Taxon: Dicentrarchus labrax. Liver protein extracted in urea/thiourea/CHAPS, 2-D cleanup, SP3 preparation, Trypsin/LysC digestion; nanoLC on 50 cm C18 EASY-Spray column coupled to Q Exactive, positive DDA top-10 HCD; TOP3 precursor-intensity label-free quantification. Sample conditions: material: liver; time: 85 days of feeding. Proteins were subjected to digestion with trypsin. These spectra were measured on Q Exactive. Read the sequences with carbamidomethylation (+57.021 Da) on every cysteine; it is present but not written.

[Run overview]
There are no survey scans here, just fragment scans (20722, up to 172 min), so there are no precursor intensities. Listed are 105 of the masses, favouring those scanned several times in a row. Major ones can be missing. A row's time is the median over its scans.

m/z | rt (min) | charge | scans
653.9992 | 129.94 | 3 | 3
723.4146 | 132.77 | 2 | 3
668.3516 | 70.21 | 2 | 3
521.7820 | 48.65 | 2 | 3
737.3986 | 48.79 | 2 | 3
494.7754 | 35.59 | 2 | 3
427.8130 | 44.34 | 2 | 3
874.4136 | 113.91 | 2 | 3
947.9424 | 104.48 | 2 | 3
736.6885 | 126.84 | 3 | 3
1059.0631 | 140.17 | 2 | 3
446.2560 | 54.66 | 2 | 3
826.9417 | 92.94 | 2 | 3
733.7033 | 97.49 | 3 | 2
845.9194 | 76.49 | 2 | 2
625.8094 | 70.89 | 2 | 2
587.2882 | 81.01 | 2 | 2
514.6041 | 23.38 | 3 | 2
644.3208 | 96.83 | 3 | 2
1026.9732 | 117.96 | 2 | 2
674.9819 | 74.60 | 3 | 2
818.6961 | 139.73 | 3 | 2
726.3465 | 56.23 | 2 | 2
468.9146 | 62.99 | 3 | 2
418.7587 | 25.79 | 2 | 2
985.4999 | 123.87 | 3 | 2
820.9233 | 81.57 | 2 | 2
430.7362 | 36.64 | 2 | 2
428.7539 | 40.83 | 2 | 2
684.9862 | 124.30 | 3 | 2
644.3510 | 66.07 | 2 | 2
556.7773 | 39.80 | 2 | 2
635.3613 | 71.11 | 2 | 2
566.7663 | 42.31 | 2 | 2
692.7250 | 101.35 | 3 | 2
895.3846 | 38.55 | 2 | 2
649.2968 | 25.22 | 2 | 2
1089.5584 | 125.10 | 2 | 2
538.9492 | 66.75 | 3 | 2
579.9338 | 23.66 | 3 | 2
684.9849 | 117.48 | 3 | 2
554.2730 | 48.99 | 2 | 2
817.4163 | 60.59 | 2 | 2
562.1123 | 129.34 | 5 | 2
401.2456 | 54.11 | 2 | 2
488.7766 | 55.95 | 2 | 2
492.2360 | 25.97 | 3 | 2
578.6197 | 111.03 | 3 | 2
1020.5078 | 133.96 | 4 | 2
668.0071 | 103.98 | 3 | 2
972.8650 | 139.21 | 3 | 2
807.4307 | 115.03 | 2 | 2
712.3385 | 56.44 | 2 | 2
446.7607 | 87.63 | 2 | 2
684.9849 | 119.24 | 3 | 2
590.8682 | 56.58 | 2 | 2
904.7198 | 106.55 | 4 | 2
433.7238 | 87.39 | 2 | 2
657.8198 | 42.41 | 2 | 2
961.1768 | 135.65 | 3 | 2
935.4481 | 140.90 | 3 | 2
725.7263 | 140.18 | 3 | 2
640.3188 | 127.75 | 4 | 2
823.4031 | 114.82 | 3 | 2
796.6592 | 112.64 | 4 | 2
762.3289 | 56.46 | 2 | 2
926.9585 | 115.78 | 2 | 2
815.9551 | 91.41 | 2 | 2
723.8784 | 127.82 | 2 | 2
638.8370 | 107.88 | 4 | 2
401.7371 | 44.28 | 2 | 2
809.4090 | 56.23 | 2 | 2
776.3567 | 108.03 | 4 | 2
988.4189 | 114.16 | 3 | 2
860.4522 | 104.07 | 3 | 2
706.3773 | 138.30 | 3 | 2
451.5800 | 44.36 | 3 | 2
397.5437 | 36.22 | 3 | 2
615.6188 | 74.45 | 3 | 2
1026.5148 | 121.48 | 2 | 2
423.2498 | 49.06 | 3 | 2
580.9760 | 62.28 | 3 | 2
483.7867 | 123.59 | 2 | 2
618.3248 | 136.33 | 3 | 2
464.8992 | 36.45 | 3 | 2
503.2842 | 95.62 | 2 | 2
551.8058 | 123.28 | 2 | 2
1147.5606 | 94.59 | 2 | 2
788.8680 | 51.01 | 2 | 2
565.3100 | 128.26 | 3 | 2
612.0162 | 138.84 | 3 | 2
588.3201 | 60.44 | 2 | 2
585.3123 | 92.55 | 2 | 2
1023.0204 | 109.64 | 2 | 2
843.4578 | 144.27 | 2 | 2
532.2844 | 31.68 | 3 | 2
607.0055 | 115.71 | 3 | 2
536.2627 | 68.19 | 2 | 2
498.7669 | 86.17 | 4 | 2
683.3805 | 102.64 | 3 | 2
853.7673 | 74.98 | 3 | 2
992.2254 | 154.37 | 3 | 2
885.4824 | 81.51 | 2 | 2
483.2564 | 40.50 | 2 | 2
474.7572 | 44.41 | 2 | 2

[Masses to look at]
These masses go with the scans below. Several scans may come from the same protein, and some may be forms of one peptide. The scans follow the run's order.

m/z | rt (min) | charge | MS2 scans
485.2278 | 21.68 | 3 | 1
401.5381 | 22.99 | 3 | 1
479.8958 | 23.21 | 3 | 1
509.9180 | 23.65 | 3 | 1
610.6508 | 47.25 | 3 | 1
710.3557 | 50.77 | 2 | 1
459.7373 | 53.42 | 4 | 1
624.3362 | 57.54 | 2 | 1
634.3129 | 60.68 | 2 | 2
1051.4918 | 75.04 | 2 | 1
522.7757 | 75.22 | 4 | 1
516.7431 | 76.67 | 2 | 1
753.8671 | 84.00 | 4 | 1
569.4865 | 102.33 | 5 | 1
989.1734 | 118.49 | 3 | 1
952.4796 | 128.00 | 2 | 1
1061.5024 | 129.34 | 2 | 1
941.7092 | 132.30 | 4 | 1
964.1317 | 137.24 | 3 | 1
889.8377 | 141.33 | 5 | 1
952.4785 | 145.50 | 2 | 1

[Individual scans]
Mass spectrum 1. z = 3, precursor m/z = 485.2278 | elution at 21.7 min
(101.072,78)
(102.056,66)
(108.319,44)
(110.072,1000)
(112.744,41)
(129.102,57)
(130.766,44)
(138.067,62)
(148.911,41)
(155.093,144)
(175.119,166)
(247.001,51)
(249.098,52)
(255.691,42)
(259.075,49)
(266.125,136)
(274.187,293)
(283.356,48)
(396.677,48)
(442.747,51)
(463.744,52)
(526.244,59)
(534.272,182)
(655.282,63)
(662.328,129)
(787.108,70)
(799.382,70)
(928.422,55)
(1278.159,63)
Likeliest peptide: HQM(ox)LEHQMEVR - 0.99
Protein: Spectrin beta chain (sptbn2, A0A8C4DBY1)
Labelled peaks: [(101.072, "immonium Q"), (102.056, "immonium E"), (110.072, "immonium H"), (175.119, "y(1)"), (249.098, "b(2)-17"), (266.125, "b(2)"), (274.187, "y(2)"), (396.677, "b(6)^2"), (526.244, "b(4)"), (534.272, "y(4)"), (655.282, "b(5)"), (662.328, "y(5)"), (799.382, "y(6)"), (928.422, "y(7)")]

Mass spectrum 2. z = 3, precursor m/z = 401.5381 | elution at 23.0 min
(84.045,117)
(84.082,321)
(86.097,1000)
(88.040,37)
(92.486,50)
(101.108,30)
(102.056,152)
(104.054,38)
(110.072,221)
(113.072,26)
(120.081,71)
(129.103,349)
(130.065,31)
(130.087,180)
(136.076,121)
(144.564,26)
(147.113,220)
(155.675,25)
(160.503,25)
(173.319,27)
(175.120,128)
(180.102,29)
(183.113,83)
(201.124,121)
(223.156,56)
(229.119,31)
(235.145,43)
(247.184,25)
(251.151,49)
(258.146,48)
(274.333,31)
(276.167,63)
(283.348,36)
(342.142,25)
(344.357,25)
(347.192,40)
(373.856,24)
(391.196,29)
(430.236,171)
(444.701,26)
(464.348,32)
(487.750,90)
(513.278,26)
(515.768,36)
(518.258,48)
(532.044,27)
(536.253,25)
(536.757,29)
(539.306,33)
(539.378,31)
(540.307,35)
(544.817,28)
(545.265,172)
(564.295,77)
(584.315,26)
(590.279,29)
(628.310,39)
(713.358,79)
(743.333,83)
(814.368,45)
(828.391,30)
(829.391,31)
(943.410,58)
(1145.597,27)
Likeliest peptide: LDDLRNEAEK - 0.99
Protein: Spectrin beta chain (sptbn2, A0A8C4DBY1)
Labelled peaks: [(84.045, "immonium E-18"), (84.082, "immonium K-17"), (86.097, "immonium L/I"), (88.040, "immonium D"), (101.108, "immonium K"), (102.056, "immonium E"), (129.103, "y(1)-18"), (130.087, "y(1)-17"), (147.113, "y(1)"), (201.124, "a(2)"), (229.119, "b(2)"), (258.146, "y(2)-18"), (347.192, "y(3)"), (430.236, "y(7)^2"), (487.750, "y(8)^2"), (513.278, "LRNE internal"), (536.253, "y(9)-18^2"), (536.757, "y(9)-18^2 13C"), (545.265, "y(9)^2"), (590.279, "y(5)")]

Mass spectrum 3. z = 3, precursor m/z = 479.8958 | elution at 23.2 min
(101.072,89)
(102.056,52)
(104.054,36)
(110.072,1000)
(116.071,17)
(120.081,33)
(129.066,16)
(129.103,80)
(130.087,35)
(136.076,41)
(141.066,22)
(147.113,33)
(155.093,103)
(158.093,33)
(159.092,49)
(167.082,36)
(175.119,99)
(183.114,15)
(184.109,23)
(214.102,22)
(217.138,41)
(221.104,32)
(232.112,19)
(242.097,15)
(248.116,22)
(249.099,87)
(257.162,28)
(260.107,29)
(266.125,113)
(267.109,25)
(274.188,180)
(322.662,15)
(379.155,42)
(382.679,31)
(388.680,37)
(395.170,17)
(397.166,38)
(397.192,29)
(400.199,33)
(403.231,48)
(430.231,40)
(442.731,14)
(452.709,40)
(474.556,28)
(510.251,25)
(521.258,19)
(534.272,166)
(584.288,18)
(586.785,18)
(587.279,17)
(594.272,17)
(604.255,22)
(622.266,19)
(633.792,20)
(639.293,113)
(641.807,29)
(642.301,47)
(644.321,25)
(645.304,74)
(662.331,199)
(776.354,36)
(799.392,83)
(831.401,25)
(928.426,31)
Against scan 1, this peptide measures about 16.00 Da lighter. The peaks in common include that scan's b(2), y(1), y(2), y(4), y(5), y(6) and y(7). Shifted by that mass, divided by the ion's charge: scan 1's b(4) to 510.251, b(5) to 639.293, b(6)^2 to 388.680.
Likeliest peptide: HQMLEHQMEVR - 0.99
Protein: Spectrin beta chain (sptbn2, A0A8C4DBY1)
Labelled peaks: [(101.072, "immonium Q"), (102.056, "immonium E"), (104.054, "immonium M"), (110.072, "immonium H"), (158.093, "y(1)-17"), (175.119, "y(1)"), (232.112, "QM-28 internal"), (248.116, "b(2)-18"), (249.099, "b(2)-17"), (257.162, "y(2)-17"), (260.107, "QM internal"), (266.125, "b(2)"), (267.109, "EH internal"), (274.188, "y(2)"), (322.662, "y(5)-18^2"), (379.155, "b(3)-18"), (388.680, "b(6)^2"), (395.170, "EHQ internal"), (397.166, "b(3)"), (400.199, "y(6)^2"), (403.231, "y(3)"), (452.709, "b(7)^2"), (510.251, "b(4)"), (521.258, "y(8)^2"), (534.272, "y(4)"), (586.785, "y(9)^2"), (622.266, "b(5)-17"), (639.293, "b(5)"), (641.807, "y(10)-18^2"), (642.301, "y(10)-17^2"), (644.321, "y(5)-18"), (645.304, "y(5)-17"), (662.331, "y(5)"), (776.354, "b(6)"), (799.392, "y(6)"), (928.426, "y(7)")]

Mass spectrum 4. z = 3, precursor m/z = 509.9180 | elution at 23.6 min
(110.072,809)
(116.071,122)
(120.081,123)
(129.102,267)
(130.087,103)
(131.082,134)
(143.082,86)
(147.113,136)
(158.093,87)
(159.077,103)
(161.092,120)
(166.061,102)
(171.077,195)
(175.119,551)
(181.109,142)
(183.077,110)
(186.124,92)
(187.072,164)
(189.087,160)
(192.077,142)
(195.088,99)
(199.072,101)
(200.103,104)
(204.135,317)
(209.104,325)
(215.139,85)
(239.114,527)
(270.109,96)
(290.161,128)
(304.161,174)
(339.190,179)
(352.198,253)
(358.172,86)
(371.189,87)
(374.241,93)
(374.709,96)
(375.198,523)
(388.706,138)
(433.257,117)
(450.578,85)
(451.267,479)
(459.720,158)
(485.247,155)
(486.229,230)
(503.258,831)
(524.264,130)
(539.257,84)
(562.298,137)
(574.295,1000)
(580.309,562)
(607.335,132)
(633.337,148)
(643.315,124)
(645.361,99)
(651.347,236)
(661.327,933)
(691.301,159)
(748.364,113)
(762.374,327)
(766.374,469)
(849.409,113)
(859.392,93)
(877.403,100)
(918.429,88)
Likeliest peptide: HTLVEADTSAQAER - 0.99
Protein: Spectrin beta chain (sptbn2, A0A8C4DBY1)
Labelled peaks: [(110.072, "immonium H"), (131.082, "SA-28 internal"), (158.093, "y(1)-17"), (159.077, "SA internal"), (161.092, "TS-28 internal"), (171.077, "TS-18 internal"), (175.119, "y(1)"), (187.072, "AD internal"), (189.087, "TS internal"), (200.103, "AQ internal"), (215.139, "TL internal"), (239.114, "b(2)"), (304.161, "y(2)"), (352.198, "b(3)"), (358.172, "y(3)-17"), (375.198, "y(3)"), (433.257, "b(4)-18"), (451.267, "b(4)"), (485.247, "y(4)-18"), (486.229, "y(4)-17"), (503.258, "y(4)"), (562.298, "b(5)-18"), (574.295, "y(5)"), (580.309, "b(5)"), (633.337, "b(6)-18"), (643.315, "y(6)-18"), (651.347, "b(6)"), (661.327, "y(6)"), (748.364, "b(7)-18"), (762.374, "y(7)"), (766.374, "b(7)"), (849.409, "b(8)-18"), (859.392, "y(8)-18"), (877.403, "y(8)")]

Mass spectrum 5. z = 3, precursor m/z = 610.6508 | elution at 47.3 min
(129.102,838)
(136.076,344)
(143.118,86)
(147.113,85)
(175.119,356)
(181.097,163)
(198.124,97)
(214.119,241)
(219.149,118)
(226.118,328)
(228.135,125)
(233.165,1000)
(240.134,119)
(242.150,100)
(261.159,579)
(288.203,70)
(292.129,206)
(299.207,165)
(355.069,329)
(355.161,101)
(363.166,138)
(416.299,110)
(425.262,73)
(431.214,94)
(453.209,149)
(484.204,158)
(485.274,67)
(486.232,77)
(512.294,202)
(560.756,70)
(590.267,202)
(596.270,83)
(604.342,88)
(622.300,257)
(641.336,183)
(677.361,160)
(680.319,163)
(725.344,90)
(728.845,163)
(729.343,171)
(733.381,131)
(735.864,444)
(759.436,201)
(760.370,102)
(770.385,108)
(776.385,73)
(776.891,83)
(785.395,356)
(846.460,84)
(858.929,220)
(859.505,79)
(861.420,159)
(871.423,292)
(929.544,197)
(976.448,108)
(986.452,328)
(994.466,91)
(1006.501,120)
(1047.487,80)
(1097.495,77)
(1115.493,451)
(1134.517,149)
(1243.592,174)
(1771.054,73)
Likeliest peptide: IFVGGIKEDTEESHLR - 0.99
Protein: RRM domain-containing protein (hnrnpa1b, A0A8C4GFK1)
Labelled peaks: [(175.119, "y(1)"), (214.119, "VGG internal"), (228.135, "GGI internal"), (233.165, "a(2)"), (261.159, "b(2)"), (288.203, "y(2)"), (299.207, "GIK internal"), (425.262, "y(3)"), (512.294, "y(4)"), (622.300, "y(10)^2"), (641.336, "y(5)"), (735.864, "y(13)^2"), (770.385, "y(6)"), (776.385, "y(14)-18^2"), (776.891, "y(14)-18^2 13C"), (785.395, "y(14)^2"), (858.929, "y(15)^2"), (871.423, "y(7)"), (986.452, "y(8)"), (1097.495, "y(9)-18"), (1115.493, "y(9)"), (1243.592, "y(10)")]
Probably mixed in: YQAVLDDLRK [z=2] - y(1) 147.113, b(2) 292.129, b(3) 363.166, y(3) 416.299, y(6) 759.436, y(8) 929.544

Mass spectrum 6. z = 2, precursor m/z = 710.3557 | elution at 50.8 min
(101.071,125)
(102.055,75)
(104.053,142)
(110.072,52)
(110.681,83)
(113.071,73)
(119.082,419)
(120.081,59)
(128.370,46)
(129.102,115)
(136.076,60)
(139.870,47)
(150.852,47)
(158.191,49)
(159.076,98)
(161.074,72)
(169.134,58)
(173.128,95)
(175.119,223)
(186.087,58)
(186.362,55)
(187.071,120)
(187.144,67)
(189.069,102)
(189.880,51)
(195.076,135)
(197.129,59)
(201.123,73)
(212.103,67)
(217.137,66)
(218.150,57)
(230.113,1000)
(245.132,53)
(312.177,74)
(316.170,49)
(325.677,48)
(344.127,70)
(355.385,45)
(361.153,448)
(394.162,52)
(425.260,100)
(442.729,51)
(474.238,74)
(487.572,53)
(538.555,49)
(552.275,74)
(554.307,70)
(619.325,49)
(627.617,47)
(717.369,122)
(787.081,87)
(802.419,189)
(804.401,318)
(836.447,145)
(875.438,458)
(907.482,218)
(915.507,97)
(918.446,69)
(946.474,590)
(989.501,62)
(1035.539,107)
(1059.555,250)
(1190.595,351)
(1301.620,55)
Likeliest peptide: TQMLAASYELHR - 0.99
Protein: Spectrin beta chain (sptbn2, A0A8C4DBY1)
Labelled peaks: [(101.071, "immonium Q"), (102.055, "immonium E"), (104.053, "immonium M"), (110.072, "immonium H"), (136.076, "immonium Y"), (159.076, "AS internal"), (175.119, "y(1)"), (212.103, "b(2)-18"), (217.137, "ML-28 internal"), (230.113, "b(2)"), (245.132, "ML internal"), (312.177, "y(2)"), (316.170, "MLA internal"), (344.127, "b(3)-17"), (361.153, "b(3)"), (425.260, "y(3)"), (474.238, "b(4)"), (554.307, "y(4)"), (717.369, "y(5)"), (804.401, "y(6)"), (875.438, "y(7)"), (946.474, "y(8)"), (1059.555, "y(9)"), (1190.595, "y(10)"), (1301.620, "y(11)-17")]

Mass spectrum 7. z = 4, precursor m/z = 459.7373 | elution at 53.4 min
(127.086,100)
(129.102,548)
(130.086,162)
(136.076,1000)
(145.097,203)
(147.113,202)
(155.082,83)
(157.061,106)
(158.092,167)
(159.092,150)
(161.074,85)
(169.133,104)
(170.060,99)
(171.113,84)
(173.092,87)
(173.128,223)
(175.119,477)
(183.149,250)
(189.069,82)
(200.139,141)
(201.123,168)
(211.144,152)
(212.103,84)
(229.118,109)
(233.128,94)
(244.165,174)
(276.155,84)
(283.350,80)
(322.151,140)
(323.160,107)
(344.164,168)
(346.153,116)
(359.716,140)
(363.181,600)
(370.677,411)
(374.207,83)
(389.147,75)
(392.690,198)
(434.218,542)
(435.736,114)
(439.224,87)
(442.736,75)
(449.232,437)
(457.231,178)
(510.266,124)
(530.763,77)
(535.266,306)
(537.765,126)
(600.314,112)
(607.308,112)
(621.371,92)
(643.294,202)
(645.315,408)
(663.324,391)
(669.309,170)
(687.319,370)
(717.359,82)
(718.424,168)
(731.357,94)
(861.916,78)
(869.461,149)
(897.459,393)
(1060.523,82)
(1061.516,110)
Likeliest peptide: RYHETPLYLGATAGMR - 0.99
Protein: Ectonucleoside triphosphate diphosphohydrolase 1 (entpd1, A0A8C4HEC3)
Labelled peaks: [(136.076, "immonium Y"), (145.097, "AT-28 internal"), (155.082, "AT-18 internal"), (158.092, "y(1)-17"), (161.074, "GM-28 internal"), (171.113, "LG internal"), (173.092, "AT internal"), (175.119, "y(1)"), (183.149, "PL-28 internal"), (189.069, "GM internal"), (211.144, "PL internal"), (229.118, "b(3)^2"), (323.160, "y(7)-18^2"), (344.164, "b(5)^2"), (346.153, "y(3)-17"), (363.181, "y(3)"), (374.207, "PLY internal"), (392.690, "b(6)^2"), (434.218, "y(4)"), (439.224, "b(3)-18"), (449.232, "b(7)^2"), (457.231, "b(3)"), (530.763, "b(8)^2"), (535.266, "y(5)"), (607.308, "b(10)-17^2"), (645.315, "y(7)-18"), (663.324, "y(7)"), (669.309, "b(5)-18"), (687.319, "b(5)"), (869.461, "a(7)"), (897.459, "b(7)"), (1060.523, "b(8)")]

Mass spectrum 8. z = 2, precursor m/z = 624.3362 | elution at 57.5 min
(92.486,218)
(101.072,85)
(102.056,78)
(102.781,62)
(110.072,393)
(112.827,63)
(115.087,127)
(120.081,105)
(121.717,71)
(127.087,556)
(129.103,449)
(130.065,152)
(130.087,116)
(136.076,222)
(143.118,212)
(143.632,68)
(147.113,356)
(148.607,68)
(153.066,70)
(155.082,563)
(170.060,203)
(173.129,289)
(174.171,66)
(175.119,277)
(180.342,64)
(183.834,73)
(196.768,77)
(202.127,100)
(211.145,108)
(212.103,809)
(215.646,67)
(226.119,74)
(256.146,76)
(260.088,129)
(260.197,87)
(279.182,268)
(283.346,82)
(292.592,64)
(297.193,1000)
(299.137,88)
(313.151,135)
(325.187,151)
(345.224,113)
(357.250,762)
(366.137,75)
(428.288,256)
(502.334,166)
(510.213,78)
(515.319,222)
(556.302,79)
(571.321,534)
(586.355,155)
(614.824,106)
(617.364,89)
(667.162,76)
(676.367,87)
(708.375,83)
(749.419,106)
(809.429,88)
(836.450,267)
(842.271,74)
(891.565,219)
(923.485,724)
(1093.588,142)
Likeliest peptide: GPGISSYASAPLK - 0.99
Protein: Ectonucleoside triphosphate diphosphohydrolase 1 (entpd1, A0A8C4HEC3)
Labelled peaks: [(127.087, "a(2)"), (129.103, "y(1)-18"), (130.087, "y(1)-17"), (136.076, "immonium Y"), (147.113, "y(1)"), (155.082, "b(2)"), (211.145, "PL internal"), (212.103, "b(3)"), (260.197, "y(2)"), (297.193, "a(4)"), (325.187, "b(4)"), (357.250, "y(3)"), (428.288, "y(4)"), (515.319, "y(5)"), (586.355, "y(6)"), (749.419, "y(7)"), (836.450, "y(8)"), (923.485, "y(9)"), (1093.588, "y(11)")]

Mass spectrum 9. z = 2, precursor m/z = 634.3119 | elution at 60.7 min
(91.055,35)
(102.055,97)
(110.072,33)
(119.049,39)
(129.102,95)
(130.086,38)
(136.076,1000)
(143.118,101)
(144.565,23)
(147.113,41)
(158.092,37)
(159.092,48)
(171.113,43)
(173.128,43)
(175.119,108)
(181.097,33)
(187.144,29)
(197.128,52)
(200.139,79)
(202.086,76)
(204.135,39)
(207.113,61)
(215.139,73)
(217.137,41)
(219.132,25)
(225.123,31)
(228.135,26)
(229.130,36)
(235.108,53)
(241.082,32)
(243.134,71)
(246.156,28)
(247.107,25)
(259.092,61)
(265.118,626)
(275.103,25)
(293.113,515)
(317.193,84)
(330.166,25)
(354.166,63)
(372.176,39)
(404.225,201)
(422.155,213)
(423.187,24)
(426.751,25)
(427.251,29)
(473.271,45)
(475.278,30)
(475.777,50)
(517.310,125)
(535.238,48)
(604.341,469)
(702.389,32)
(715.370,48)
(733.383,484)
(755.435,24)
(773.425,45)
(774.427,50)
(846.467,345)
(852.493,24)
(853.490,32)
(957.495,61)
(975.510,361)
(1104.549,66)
Likeliest peptide: YEELESLSAAR - 0.99
Protein: Spectrin beta chain (sptbn2, A0A8C4DBY1)
Labelled peaks: [(102.055, "immonium E"), (136.076, "immonium Y"), (158.092, "y(1)-17"), (175.119, "y(1)"), (215.139, "EL-28 internal"), (225.123, "EL-18 internal"), (229.130, "y(2)-17"), (241.082, "EE-18 internal"), (243.134, "EL internal"), (246.156, "y(2)"), (259.092, "EE internal"), (265.118, "a(2)"), (275.103, "b(2)-18"), (293.113, "b(2)"), (317.193, "y(3)"), (330.166, "LES internal"), (354.166, "EEL-18 internal"), (372.176, "EEL internal"), (404.225, "y(4)"), (422.155, "b(3)"), (517.310, "y(5)"), (535.238, "b(4)"), (604.341, "y(6)"), (715.370, "y(7)-18"), (733.383, "y(7)"), (846.467, "y(8)"), (957.495, "y(9)-18"), (975.510, "y(9)"), (1104.549, "y(10)")]

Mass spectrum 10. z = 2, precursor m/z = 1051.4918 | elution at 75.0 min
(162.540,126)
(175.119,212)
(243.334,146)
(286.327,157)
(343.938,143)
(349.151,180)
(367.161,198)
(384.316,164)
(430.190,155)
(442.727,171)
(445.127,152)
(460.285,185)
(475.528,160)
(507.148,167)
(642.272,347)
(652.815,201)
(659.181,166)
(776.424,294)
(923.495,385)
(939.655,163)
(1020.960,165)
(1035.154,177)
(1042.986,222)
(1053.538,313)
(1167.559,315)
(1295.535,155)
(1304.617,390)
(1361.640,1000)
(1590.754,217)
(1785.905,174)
Likeliest peptide: (pyro)-QVSSQEVGHDEFSTQTLAR - 0.90
Protein: Spectrin beta chain (sptbn2, A0A8C4DBY1)
Labelled peaks: [(175.119, "y(1)"), (367.161, "b(4)-18"), (460.285, "y(4)"), (642.272, "b(6)"), (652.815, "y(11)^2"), (776.424, "y(7)"), (923.495, "y(8)"), (1042.986, "p-17^2"), (1167.559, "y(10)"), (1304.617, "y(11)"), (1361.640, "y(12)")]

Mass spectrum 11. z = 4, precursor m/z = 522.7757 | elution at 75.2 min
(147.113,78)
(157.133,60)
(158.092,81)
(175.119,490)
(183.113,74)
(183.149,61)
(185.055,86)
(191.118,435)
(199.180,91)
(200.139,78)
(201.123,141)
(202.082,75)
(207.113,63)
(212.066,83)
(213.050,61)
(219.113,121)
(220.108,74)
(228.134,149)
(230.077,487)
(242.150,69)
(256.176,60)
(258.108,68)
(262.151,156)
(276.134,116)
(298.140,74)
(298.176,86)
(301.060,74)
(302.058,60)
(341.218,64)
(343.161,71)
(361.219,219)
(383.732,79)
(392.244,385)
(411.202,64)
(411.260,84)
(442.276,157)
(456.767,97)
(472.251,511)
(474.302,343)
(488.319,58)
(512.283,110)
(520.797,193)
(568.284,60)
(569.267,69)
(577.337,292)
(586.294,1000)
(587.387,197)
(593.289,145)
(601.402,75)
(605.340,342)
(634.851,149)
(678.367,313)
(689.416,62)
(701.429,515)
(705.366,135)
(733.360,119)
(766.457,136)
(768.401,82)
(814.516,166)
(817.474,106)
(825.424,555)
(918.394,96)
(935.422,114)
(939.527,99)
Likeliest peptide: RVTDNFSDLQEPLELRR - 0.99
Protein: Spectrin beta chain (sptbn2, A0A8C4DBY1)
Labelled peaks: [(158.092, "y(1)-17"), (175.119, "y(1)"), (183.113, "VT-18 internal"), (201.123, "VT internal"), (202.082, "DN-28 internal"), (230.077, "DN internal"), (242.150, "LQ internal"), (256.176, "b(2)"), (258.108, "QE internal"), (383.732, "y(6)-17^2"), (392.244, "y(6)^2"), (456.767, "y(7)^2"), (472.251, "b(4)"), (512.283, "y(8)-17^2"), (520.797, "y(8)^2"), (568.284, "b(5)-18"), (569.267, "b(5)-17"), (577.337, "y(9)^2"), (586.294, "b(5)"), (634.851, "y(10)^2"), (678.367, "y(11)^2"), (705.366, "a(6)"), (733.360, "b(6)"), (766.457, "y(6)-17"), (918.394, "b(8)-17"), (935.422, "b(8)")]

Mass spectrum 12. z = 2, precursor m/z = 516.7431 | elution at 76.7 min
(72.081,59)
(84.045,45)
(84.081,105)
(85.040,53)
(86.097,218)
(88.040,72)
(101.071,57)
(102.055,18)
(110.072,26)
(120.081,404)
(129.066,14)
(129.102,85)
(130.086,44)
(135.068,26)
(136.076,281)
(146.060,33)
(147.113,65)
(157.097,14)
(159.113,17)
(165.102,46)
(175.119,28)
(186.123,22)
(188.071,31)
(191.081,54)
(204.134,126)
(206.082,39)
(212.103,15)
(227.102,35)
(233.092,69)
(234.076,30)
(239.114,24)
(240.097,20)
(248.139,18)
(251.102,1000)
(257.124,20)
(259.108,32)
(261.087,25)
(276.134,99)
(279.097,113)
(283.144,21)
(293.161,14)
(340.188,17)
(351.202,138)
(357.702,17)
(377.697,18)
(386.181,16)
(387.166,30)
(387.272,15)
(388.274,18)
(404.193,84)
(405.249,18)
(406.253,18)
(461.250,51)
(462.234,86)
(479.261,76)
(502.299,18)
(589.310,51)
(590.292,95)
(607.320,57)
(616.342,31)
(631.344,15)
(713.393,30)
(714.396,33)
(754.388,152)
Likeliest peptide: DYFQQFGK - 0.99
Protein: RRM domain-containing protein (hnrnpa1b, A0A8C4GFK1)
Labelled peaks: [(84.045, "immonium Q-17"), (84.081, "immonium K-17"), (88.040, "a(1)"), (101.071, "immonium Q"), (120.081, "immonium F"), (129.102, "y(1)-18"), (130.086, "y(1)-17"), (136.076, "immonium Y"), (147.113, "y(1)"), (186.123, "y(2)-18"), (204.134, "y(2)"), (248.139, "FQ-28 internal"), (251.102, "a(2)"), (257.124, "QQ internal"), (261.087, "b(2)-18"), (276.134, "FQ internal"), (279.097, "b(2)"), (351.202, "y(3)"), (377.697, "y(6)^2"), (404.193, "FQQ internal"), (461.250, "y(4)-18"), (462.234, "y(4)-17"), (479.261, "y(4)"), (590.292, "y(5)-17"), (607.320, "y(5)"), (754.388, "y(6)")]
Probably mixed in: KYIPELSPNDVLR [z=3] - y(1) 175.119, y(3) 387.272, b(3) 405.249, b(4) 502.299, y(5) 616.342, b(5) 631.344, y(6) 713.393

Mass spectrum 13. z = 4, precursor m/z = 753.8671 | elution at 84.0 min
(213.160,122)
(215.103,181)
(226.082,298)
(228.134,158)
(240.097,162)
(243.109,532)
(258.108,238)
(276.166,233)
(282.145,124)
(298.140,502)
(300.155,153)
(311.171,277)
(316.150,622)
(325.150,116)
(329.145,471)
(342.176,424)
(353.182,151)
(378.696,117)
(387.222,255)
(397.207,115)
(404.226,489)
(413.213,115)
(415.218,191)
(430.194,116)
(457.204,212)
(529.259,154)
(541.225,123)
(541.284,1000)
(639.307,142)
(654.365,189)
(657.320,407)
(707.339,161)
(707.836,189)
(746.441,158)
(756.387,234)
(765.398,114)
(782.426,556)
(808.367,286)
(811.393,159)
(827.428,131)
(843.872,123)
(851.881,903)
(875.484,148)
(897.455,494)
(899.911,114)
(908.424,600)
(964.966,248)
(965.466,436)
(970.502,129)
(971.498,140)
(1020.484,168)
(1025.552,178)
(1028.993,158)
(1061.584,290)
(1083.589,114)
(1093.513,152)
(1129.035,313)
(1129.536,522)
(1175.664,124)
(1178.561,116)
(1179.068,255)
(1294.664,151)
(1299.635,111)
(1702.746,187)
Likeliest peptide: VTDVNQVAEQLLSSDNCNKDQIHQTR - 0.99
Protein: Spectrin beta chain (sptbn2, A0A8C4DBY1)
Labelled peaks: [(215.103, "DV internal"), (228.134, "QV internal"), (240.097, "EQ-18 internal"), (243.109, "NQ internal"), (258.108, "EQ internal"), (276.166, "y(2)"), (282.145, "VAE-18 internal"), (298.140, "b(3)-18"), (300.155, "VAE internal"), (316.150, "b(3)"), (329.145, "DVN internal"), (342.176, "VNQ internal"), (387.222, "a(4)"), (397.207, "b(4)-18"), (404.226, "y(3)"), (413.213, "NQVA internal"), (415.218, "b(4)"), (430.194, "TDVN internal"), (457.204, "DVNQ internal"), (529.259, "b(5)"), (541.284, "y(4)"), (639.307, "b(6)-18"), (654.365, "y(5)"), (657.320, "b(6)"), (707.339, "y(11)^2"), (707.836, "y(11)^2 13C"), (756.387, "b(7)"), (765.398, "y(6)-17"), (782.426, "y(6)"), (808.367, "y(13)^2"), (827.428, "b(8)"), (851.881, "y(14)^2"), (897.455, "y(7)"), (899.911, "y(15)-17^2"), (908.424, "y(15)^2"), (964.966, "y(16)^2"), (965.466, "y(16)^2 13C"), (1020.484, "y(17)-17^2"), (1025.552, "y(8)"), (1028.993, "y(17)^2"), (1093.513, "y(18)^2"), (1129.035, "y(19)^2"), (1129.536, "y(19)^2 13C"), (1178.561, "y(20)^2"), (1179.068, "y(20)^2 13C"), (1702.746, "y(14)")]

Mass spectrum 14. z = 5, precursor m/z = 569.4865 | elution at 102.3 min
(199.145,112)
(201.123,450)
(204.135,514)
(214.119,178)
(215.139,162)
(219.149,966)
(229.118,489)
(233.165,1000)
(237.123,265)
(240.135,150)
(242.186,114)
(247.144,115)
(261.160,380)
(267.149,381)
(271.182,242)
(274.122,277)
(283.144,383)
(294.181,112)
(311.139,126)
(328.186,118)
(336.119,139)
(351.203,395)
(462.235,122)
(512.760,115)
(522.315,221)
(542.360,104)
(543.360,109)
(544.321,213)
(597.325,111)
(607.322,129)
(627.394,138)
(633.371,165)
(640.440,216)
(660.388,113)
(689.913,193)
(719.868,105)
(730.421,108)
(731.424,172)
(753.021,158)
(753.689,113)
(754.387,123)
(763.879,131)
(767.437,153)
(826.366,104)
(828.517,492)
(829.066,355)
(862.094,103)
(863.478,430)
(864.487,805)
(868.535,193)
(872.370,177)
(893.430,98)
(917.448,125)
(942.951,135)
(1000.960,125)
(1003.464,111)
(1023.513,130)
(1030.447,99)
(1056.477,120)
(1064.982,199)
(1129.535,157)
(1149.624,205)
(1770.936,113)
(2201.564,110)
Relative to scan 12, this peptide measures about 1810.92 Da heavier. Recurring here: that scan's y(2), y(3), y(5) and y(6).
Likeliest peptide: IFVGGIKEDTEESHLRDYFQQFGK - 0.90
Protein: RRM domain-containing protein (hnrnpa1b, A0A8C4GFK1)
Labelled peaks: [(204.135, "y(2)"), (214.119, "VGG internal"), (233.165, "a(2)"), (240.135, "y(4)^2"), (261.160, "b(2)"), (351.203, "y(3)"), (462.235, "y(4)-17"), (607.322, "y(5)"), (719.868, "y(11)^2"), (753.021, "y(18)^3"), (754.387, "y(6)"), (917.448, "y(7)"), (942.951, "y(15)^2"), (1056.477, "y(17)-17^2"), (1064.982, "y(17)^2")]

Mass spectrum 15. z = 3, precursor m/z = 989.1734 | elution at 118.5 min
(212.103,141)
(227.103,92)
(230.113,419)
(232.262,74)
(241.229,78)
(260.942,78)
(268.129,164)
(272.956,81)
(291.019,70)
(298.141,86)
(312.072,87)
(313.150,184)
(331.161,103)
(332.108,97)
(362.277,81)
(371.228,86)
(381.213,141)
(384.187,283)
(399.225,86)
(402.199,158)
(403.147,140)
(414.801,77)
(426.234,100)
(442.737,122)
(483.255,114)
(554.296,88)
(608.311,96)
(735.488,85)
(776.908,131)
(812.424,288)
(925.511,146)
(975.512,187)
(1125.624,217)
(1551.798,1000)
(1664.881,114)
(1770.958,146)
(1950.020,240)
Likeliest peptide: TQTAVASEDIPTSLPEAESLLAQHESIK - 0.90
Protein: Spectrin beta chain (sptbn2, A0A8C4DBY1)
Labelled peaks: [(212.103, "b(2)-18"), (227.103, "PE internal"), (230.113, "b(2)"), (298.141, "PEA internal"), (313.150, "b(3)-18"), (331.161, "b(3)"), (332.108, "SED internal"), (384.187, "b(4)-18"), (399.225, "IPTS internal"), (402.199, "b(4)"), (403.147, "ASED internal"), (483.255, "b(5)-18"), (554.296, "b(6)-18"), (812.424, "y(7)"), (925.511, "y(8)"), (975.512, "y(18)^2"), (1125.624, "y(10)"), (1551.798, "y(14)"), (1664.881, "y(15)"), (1950.020, "y(18)")]

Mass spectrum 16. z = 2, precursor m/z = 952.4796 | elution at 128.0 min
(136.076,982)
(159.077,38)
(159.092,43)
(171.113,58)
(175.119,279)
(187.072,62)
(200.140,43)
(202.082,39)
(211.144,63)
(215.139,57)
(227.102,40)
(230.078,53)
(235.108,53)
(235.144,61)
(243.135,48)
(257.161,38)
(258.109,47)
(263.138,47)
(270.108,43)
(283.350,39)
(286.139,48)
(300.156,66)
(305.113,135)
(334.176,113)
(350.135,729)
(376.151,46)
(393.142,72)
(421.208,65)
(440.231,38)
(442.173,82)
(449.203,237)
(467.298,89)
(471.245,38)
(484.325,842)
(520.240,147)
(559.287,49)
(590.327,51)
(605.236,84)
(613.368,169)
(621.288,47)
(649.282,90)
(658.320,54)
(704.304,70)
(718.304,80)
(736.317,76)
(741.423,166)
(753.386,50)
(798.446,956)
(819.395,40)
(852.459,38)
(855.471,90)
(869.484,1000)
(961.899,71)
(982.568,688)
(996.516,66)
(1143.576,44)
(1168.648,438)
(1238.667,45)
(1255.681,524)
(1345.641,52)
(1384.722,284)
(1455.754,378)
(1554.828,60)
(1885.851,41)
Likeliest peptide: DAYVAESWLAGQEPLVR - 0.99
Protein: Spectrin beta chain (sptbn2, A0A8C4DBY1)
Labelled peaks: [(136.076, "immonium Y"), (159.077, "a(2)"), (159.092, "immonium W"), (171.113, "VA internal"), (175.119, "y(1)"), (187.072, "b(2)"), (211.144, "PL internal"), (227.102, "EP internal"), (235.108, "AY internal"), (235.144, "YV-28 internal"), (257.161, "y(2)-17"), (258.109, "QE internal"), (263.138, "YV internal"), (300.156, "VAE internal"), (334.176, "AYV internal"), (350.135, "b(3)"), (421.208, "a(4)"), (449.203, "b(4)"), (467.298, "y(4)-17"), (484.325, "y(4)"), (520.240, "b(5)"), (613.368, "y(5)"), (621.288, "a(6)"), (649.282, "b(6)"), (718.304, "b(7)-18"), (736.317, "b(7)"), (741.423, "y(6)"), (798.446, "y(7)"), (852.459, "y(8)-17"), (869.484, "y(8)"), (982.568, "y(9)"), (1168.648, "y(10)"), (1255.681, "y(11)"), (1384.722, "y(12)"), (1455.754, "y(13)"), (1554.828, "y(14)")]

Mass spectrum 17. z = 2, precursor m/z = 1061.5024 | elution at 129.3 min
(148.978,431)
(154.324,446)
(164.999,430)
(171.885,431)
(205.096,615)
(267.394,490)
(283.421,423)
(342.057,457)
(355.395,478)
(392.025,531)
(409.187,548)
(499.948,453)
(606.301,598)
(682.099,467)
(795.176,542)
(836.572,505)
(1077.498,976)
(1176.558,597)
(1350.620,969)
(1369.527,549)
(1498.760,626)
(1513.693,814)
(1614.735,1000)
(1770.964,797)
Likeliest peptide: GFGFVTYSSVQEVDAAMSAR - 0.90
Protein: RRM domain-containing protein (hnrnpa1b, A0A8C4GFK1)
Labelled peaks: [(205.096, "b(2)"), (409.187, "b(4)"), (606.301, "y(6)"), (1077.498, "y(10)"), (1176.558, "y(11)"), (1350.620, "y(13)"), (1513.693, "y(14)"), (1614.735, "y(15)")]

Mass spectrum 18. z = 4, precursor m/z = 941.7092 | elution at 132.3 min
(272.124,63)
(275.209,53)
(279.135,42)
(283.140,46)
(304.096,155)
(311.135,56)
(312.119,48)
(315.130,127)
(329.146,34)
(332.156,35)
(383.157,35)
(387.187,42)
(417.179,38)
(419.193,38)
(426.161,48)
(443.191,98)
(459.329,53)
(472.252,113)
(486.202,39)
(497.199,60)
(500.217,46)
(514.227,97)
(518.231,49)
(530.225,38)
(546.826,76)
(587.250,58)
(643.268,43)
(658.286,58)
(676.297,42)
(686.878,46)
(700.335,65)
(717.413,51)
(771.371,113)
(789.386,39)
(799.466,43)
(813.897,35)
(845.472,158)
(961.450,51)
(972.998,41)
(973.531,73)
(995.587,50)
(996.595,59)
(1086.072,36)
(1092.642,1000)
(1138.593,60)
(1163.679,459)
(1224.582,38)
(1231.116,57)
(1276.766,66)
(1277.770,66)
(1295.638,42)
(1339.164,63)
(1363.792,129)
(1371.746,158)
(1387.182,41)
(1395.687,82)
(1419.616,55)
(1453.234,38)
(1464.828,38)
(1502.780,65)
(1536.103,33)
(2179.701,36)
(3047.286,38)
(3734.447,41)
Likeliest peptide: DAQQAEAFLNSQEYVLSHTEMPTSLQGAEEAIKK - 0.90
Protein: Spectrin beta chain (sptbn2, A0A8C4DBY1)
Labelled peaks: [(272.124, "AEA internal"), (275.209, "y(2)"), (311.135, "QAE-18 internal"), (315.130, "b(3)"), (329.146, "QAE internal"), (419.193, "AEAF internal"), (426.161, "b(4)-17"), (443.191, "b(4)"), (459.329, "y(4)"), (497.199, "b(5)-17"), (514.227, "b(5)"), (643.268, "b(6)"), (717.413, "y(6)"), (845.472, "y(8)"), (973.531, "y(9)"), (1231.116, "y(22)^2"), (1371.746, "y(13)"), (1387.182, "y(25)-17^2"), (1395.687, "y(25)^2"), (1502.780, "y(14)")]
Probably mixed in: MGDLTSIAPPVTLLPEAR [z=2] - b(3) 304.096, b(4) 417.179, y(4) 472.252, b(5) 518.231, b(8) 789.386, y(7) 799.466, y(9) 995.587, y(10) 1092.642, y(11) 1163.679, y(12) 1276.766, y(13) 1363.792

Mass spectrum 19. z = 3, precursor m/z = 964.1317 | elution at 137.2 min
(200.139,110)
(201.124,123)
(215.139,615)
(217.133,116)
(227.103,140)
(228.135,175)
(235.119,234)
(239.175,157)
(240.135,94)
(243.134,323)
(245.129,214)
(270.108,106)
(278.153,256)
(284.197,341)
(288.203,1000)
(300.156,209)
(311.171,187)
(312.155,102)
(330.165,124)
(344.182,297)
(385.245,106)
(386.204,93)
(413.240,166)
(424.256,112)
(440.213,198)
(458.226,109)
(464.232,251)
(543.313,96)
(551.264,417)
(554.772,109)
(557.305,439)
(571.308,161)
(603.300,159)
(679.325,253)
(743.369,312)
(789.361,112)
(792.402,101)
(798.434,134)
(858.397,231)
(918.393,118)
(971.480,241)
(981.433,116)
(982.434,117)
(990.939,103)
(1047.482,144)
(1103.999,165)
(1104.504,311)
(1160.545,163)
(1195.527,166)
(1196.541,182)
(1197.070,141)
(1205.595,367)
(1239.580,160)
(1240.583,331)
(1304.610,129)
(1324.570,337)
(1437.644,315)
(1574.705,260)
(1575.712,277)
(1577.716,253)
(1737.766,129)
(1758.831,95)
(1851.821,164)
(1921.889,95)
Likeliest peptide: LGLESALNIQNYHLECNEIQSWMK - 0.99
Protein: Spectrin beta chain (sptbn2, A0A8C4DBY1)
Labelled peaks: [(278.153, "y(2)"), (284.197, "b(3)"), (300.156, "GLE internal"), (312.155, "LES-18 internal"), (330.165, "LES internal"), (385.245, "a(4)"), (386.204, "SALN internal"), (413.240, "b(4)"), (458.226, "EIQS internal"), (464.232, "y(3)"), (543.313, "a(6)"), (551.264, "y(4)"), (571.308, "b(6)"), (679.325, "y(5)"), (792.402, "y(6)"), (798.434, "b(8)"), (981.433, "y(15)-18^2"), (1103.999, "y(17)^2"), (1104.504, "y(17)^2 13C"), (1160.545, "y(18)^2"), (1195.527, "y(9)"), (1239.580, "y(20)^2"), (1324.570, "y(10)"), (1437.644, "y(11)"), (1574.705, "y(12)"), (1575.712, "y(12) 13C"), (1737.766, "y(13)"), (1851.821, "y(14)")]
Probably mixed in: TLEVEIEQGVRDEMEYPFIGEGEPHIDGEPGDLR [z=4] - b(2) 215.139, y(2) 288.203, b(3) 344.182, y(5) 557.305, y(7) 743.369, y(8) 858.397, y(9) 971.480, y(11) 1205.595, y(15) 1577.716, b(15) 1758.831, b(16) 1921.889

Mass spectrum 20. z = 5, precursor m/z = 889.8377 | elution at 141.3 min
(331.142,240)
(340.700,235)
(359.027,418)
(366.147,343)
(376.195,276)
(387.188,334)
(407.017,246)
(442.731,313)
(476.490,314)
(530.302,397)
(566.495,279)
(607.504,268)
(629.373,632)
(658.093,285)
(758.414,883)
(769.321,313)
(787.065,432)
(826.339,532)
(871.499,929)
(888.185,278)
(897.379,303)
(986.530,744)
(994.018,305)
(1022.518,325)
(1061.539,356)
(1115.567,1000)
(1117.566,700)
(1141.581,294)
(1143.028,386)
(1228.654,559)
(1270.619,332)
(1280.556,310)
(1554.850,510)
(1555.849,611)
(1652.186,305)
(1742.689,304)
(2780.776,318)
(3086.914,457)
Likeliest peptide: MFSEAGACQLWVEEKEQWLHGMEIPTKLEDLEVVQQR via the M+1 peak - 0.90
Protein: Spectrin beta chain (sptbn2, A0A8C4DBY1)
Labelled peaks: [(366.147, "b(3)"), (387.188, "EEK internal"), (530.302, "y(4)"), (629.373, "y(5)"), (758.414, "y(6)"), (871.499, "y(7)"), (986.530, "y(8)"), (1061.539, "y(18)^2"), (1115.567, "y(9)"), (1228.654, "y(10)"), (1554.850, "y(13)"), (1555.849, "y(13) 13C")]

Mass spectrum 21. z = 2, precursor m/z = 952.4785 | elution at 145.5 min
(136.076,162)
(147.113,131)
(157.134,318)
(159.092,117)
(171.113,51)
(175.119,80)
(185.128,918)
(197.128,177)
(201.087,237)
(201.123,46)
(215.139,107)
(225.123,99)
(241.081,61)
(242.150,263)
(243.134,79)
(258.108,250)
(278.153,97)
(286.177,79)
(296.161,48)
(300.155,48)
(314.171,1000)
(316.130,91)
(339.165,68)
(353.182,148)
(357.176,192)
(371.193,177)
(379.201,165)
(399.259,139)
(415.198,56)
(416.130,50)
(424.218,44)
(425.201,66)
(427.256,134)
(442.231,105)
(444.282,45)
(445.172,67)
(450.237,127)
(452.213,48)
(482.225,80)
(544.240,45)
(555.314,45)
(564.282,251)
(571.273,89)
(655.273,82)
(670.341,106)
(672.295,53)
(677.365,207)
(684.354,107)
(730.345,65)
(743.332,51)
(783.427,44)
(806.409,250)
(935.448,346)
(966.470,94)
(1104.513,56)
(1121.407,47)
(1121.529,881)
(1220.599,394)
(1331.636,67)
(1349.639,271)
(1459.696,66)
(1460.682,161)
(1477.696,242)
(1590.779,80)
Likeliest peptide: LAEIQEVWEELNATMK - 0.99
Protein: Spectrin beta chain (sptbn2, A0A8C4DBY1)
Labelled peaks: [(147.113, "y(1)"), (157.134, "a(2)"), (159.092, "immonium W"), (185.128, "b(2)"), (201.087, "AE internal"), (215.139, "EI-28 internal"), (225.123, "EI-18 internal"), (242.150, "IQ internal"), (243.134, "EI internal"), (258.108, "QE internal"), (278.153, "y(2)"), (286.177, "a(3)"), (296.161, "b(3)-18"), (314.171, "b(3)"), (316.130, "WE internal"), (339.165, "QEV-18 internal"), (353.182, "EIQ-18 internal"), (357.176, "QEV internal"), (371.193, "EIQ internal"), (379.201, "y(3)"), (399.259, "a(4)"), (415.198, "EVW internal"), (427.256, "b(4)"), (442.231, "AEIQ internal"), (445.172, "WEE internal"), (450.237, "y(4)"), (544.240, "EVWE internal"), (555.314, "b(5)"), (564.282, "y(5)"), (677.365, "y(6)"), (684.354, "b(6)"), (730.345, "y(12)-18^2"), (783.427, "b(7)"), (806.409, "y(7)"), (935.448, "y(8)"), (1121.529, "y(9)"), (1220.599, "y(10)"), (1331.636, "y(11)-18"), (1349.639, "y(11)"), (1459.696, "y(12)-18"), (1460.682, "y(12)-17"), (1477.696, "y(12)"), (1590.779, "y(13)")]

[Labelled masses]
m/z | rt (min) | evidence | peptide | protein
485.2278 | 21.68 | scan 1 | HQM(ox)LEHQMEVR | sptbn2
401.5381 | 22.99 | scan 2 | LDDLRNEAEK | sptbn2
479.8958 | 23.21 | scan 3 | HQMLEHQMEVR | sptbn2
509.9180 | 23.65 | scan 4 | HTLVEADTSAQAER | sptbn2
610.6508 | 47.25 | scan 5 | IFVGGIKEDTEESHLR | hnrnpa1b
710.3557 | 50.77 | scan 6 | TQMLAASYELHR | sptbn2
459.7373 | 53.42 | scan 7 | RYHETPLYLGATAGMR | entpd1
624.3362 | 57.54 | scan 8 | GPGISSYASAPLK | entpd1
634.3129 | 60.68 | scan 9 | YEELESLSAAR | sptbn2
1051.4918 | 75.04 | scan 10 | (pyro)-QVSSQEVGHDEFSTQTLAR | sptbn2
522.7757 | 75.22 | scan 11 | RVTDNFSDLQEPLELRR | sptbn2
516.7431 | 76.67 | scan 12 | DYFQQFGK | hnrnpa1b
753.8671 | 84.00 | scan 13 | VTDVNQVAEQLLSSDNCNKDQIHQTR | sptbn2
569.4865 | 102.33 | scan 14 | IFVGGIKEDTEESHLRDYFQQFGK | hnrnpa1b
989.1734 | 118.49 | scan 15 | TQTAVASEDIPTSLPEAESLLAQHESIK | sptbn2
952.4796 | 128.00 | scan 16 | DAYVAESWLAGQEPLVR | sptbn2
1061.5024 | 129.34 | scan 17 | GFGFVTYSSVQEVDAAMSAR | hnrnpa1b
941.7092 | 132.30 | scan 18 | DAQQAEAFLNSQEYVLSHTEMPTSLQGAEEAIKK | sptbn2
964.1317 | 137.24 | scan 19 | LGLESALNIQNYHLECNEIQSWMK | sptbn2
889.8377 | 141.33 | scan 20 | MFSEAGACQLWVEEKEQWLHGMEIPTKLEDLEVVQQR via the M+1 peak | sptbn2
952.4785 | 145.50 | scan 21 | LAEIQEVWEELNATMK | sptbn2

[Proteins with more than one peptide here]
- Scans 1, 2, 3, 4, 6, 9, 10, 11, 13, 15, 16, 18, 19, 20 and 21: 14 peptides of Spectrin beta chain (sptbn2, A0A8C4DBY1). These scans cover residues 608-621, 804-822, 869-879, 892-928, 943-968, 987-1010, 1050-1059, 1075-1090, 1119-1146, 1215-1248, 1460-1470, 1500-1516, 1835-1846 and 2062-2078 of its 2388 residues.
- Scans 5, 12, 14 and 17: 4 peptides of RRM domain-containing protein (hnrnpa1b, A0A8C4GFK1). These scans cover residues 55-74 and 106-129 of its 345 residues.
- Scans 7 and 8: 2 peptides of Ectonucleoside triphosphate diphosphohydrolase 1 (entpd1, A0A8C4HEC3). These scans cover residues 90-102 and 122-137 of its 499 residues.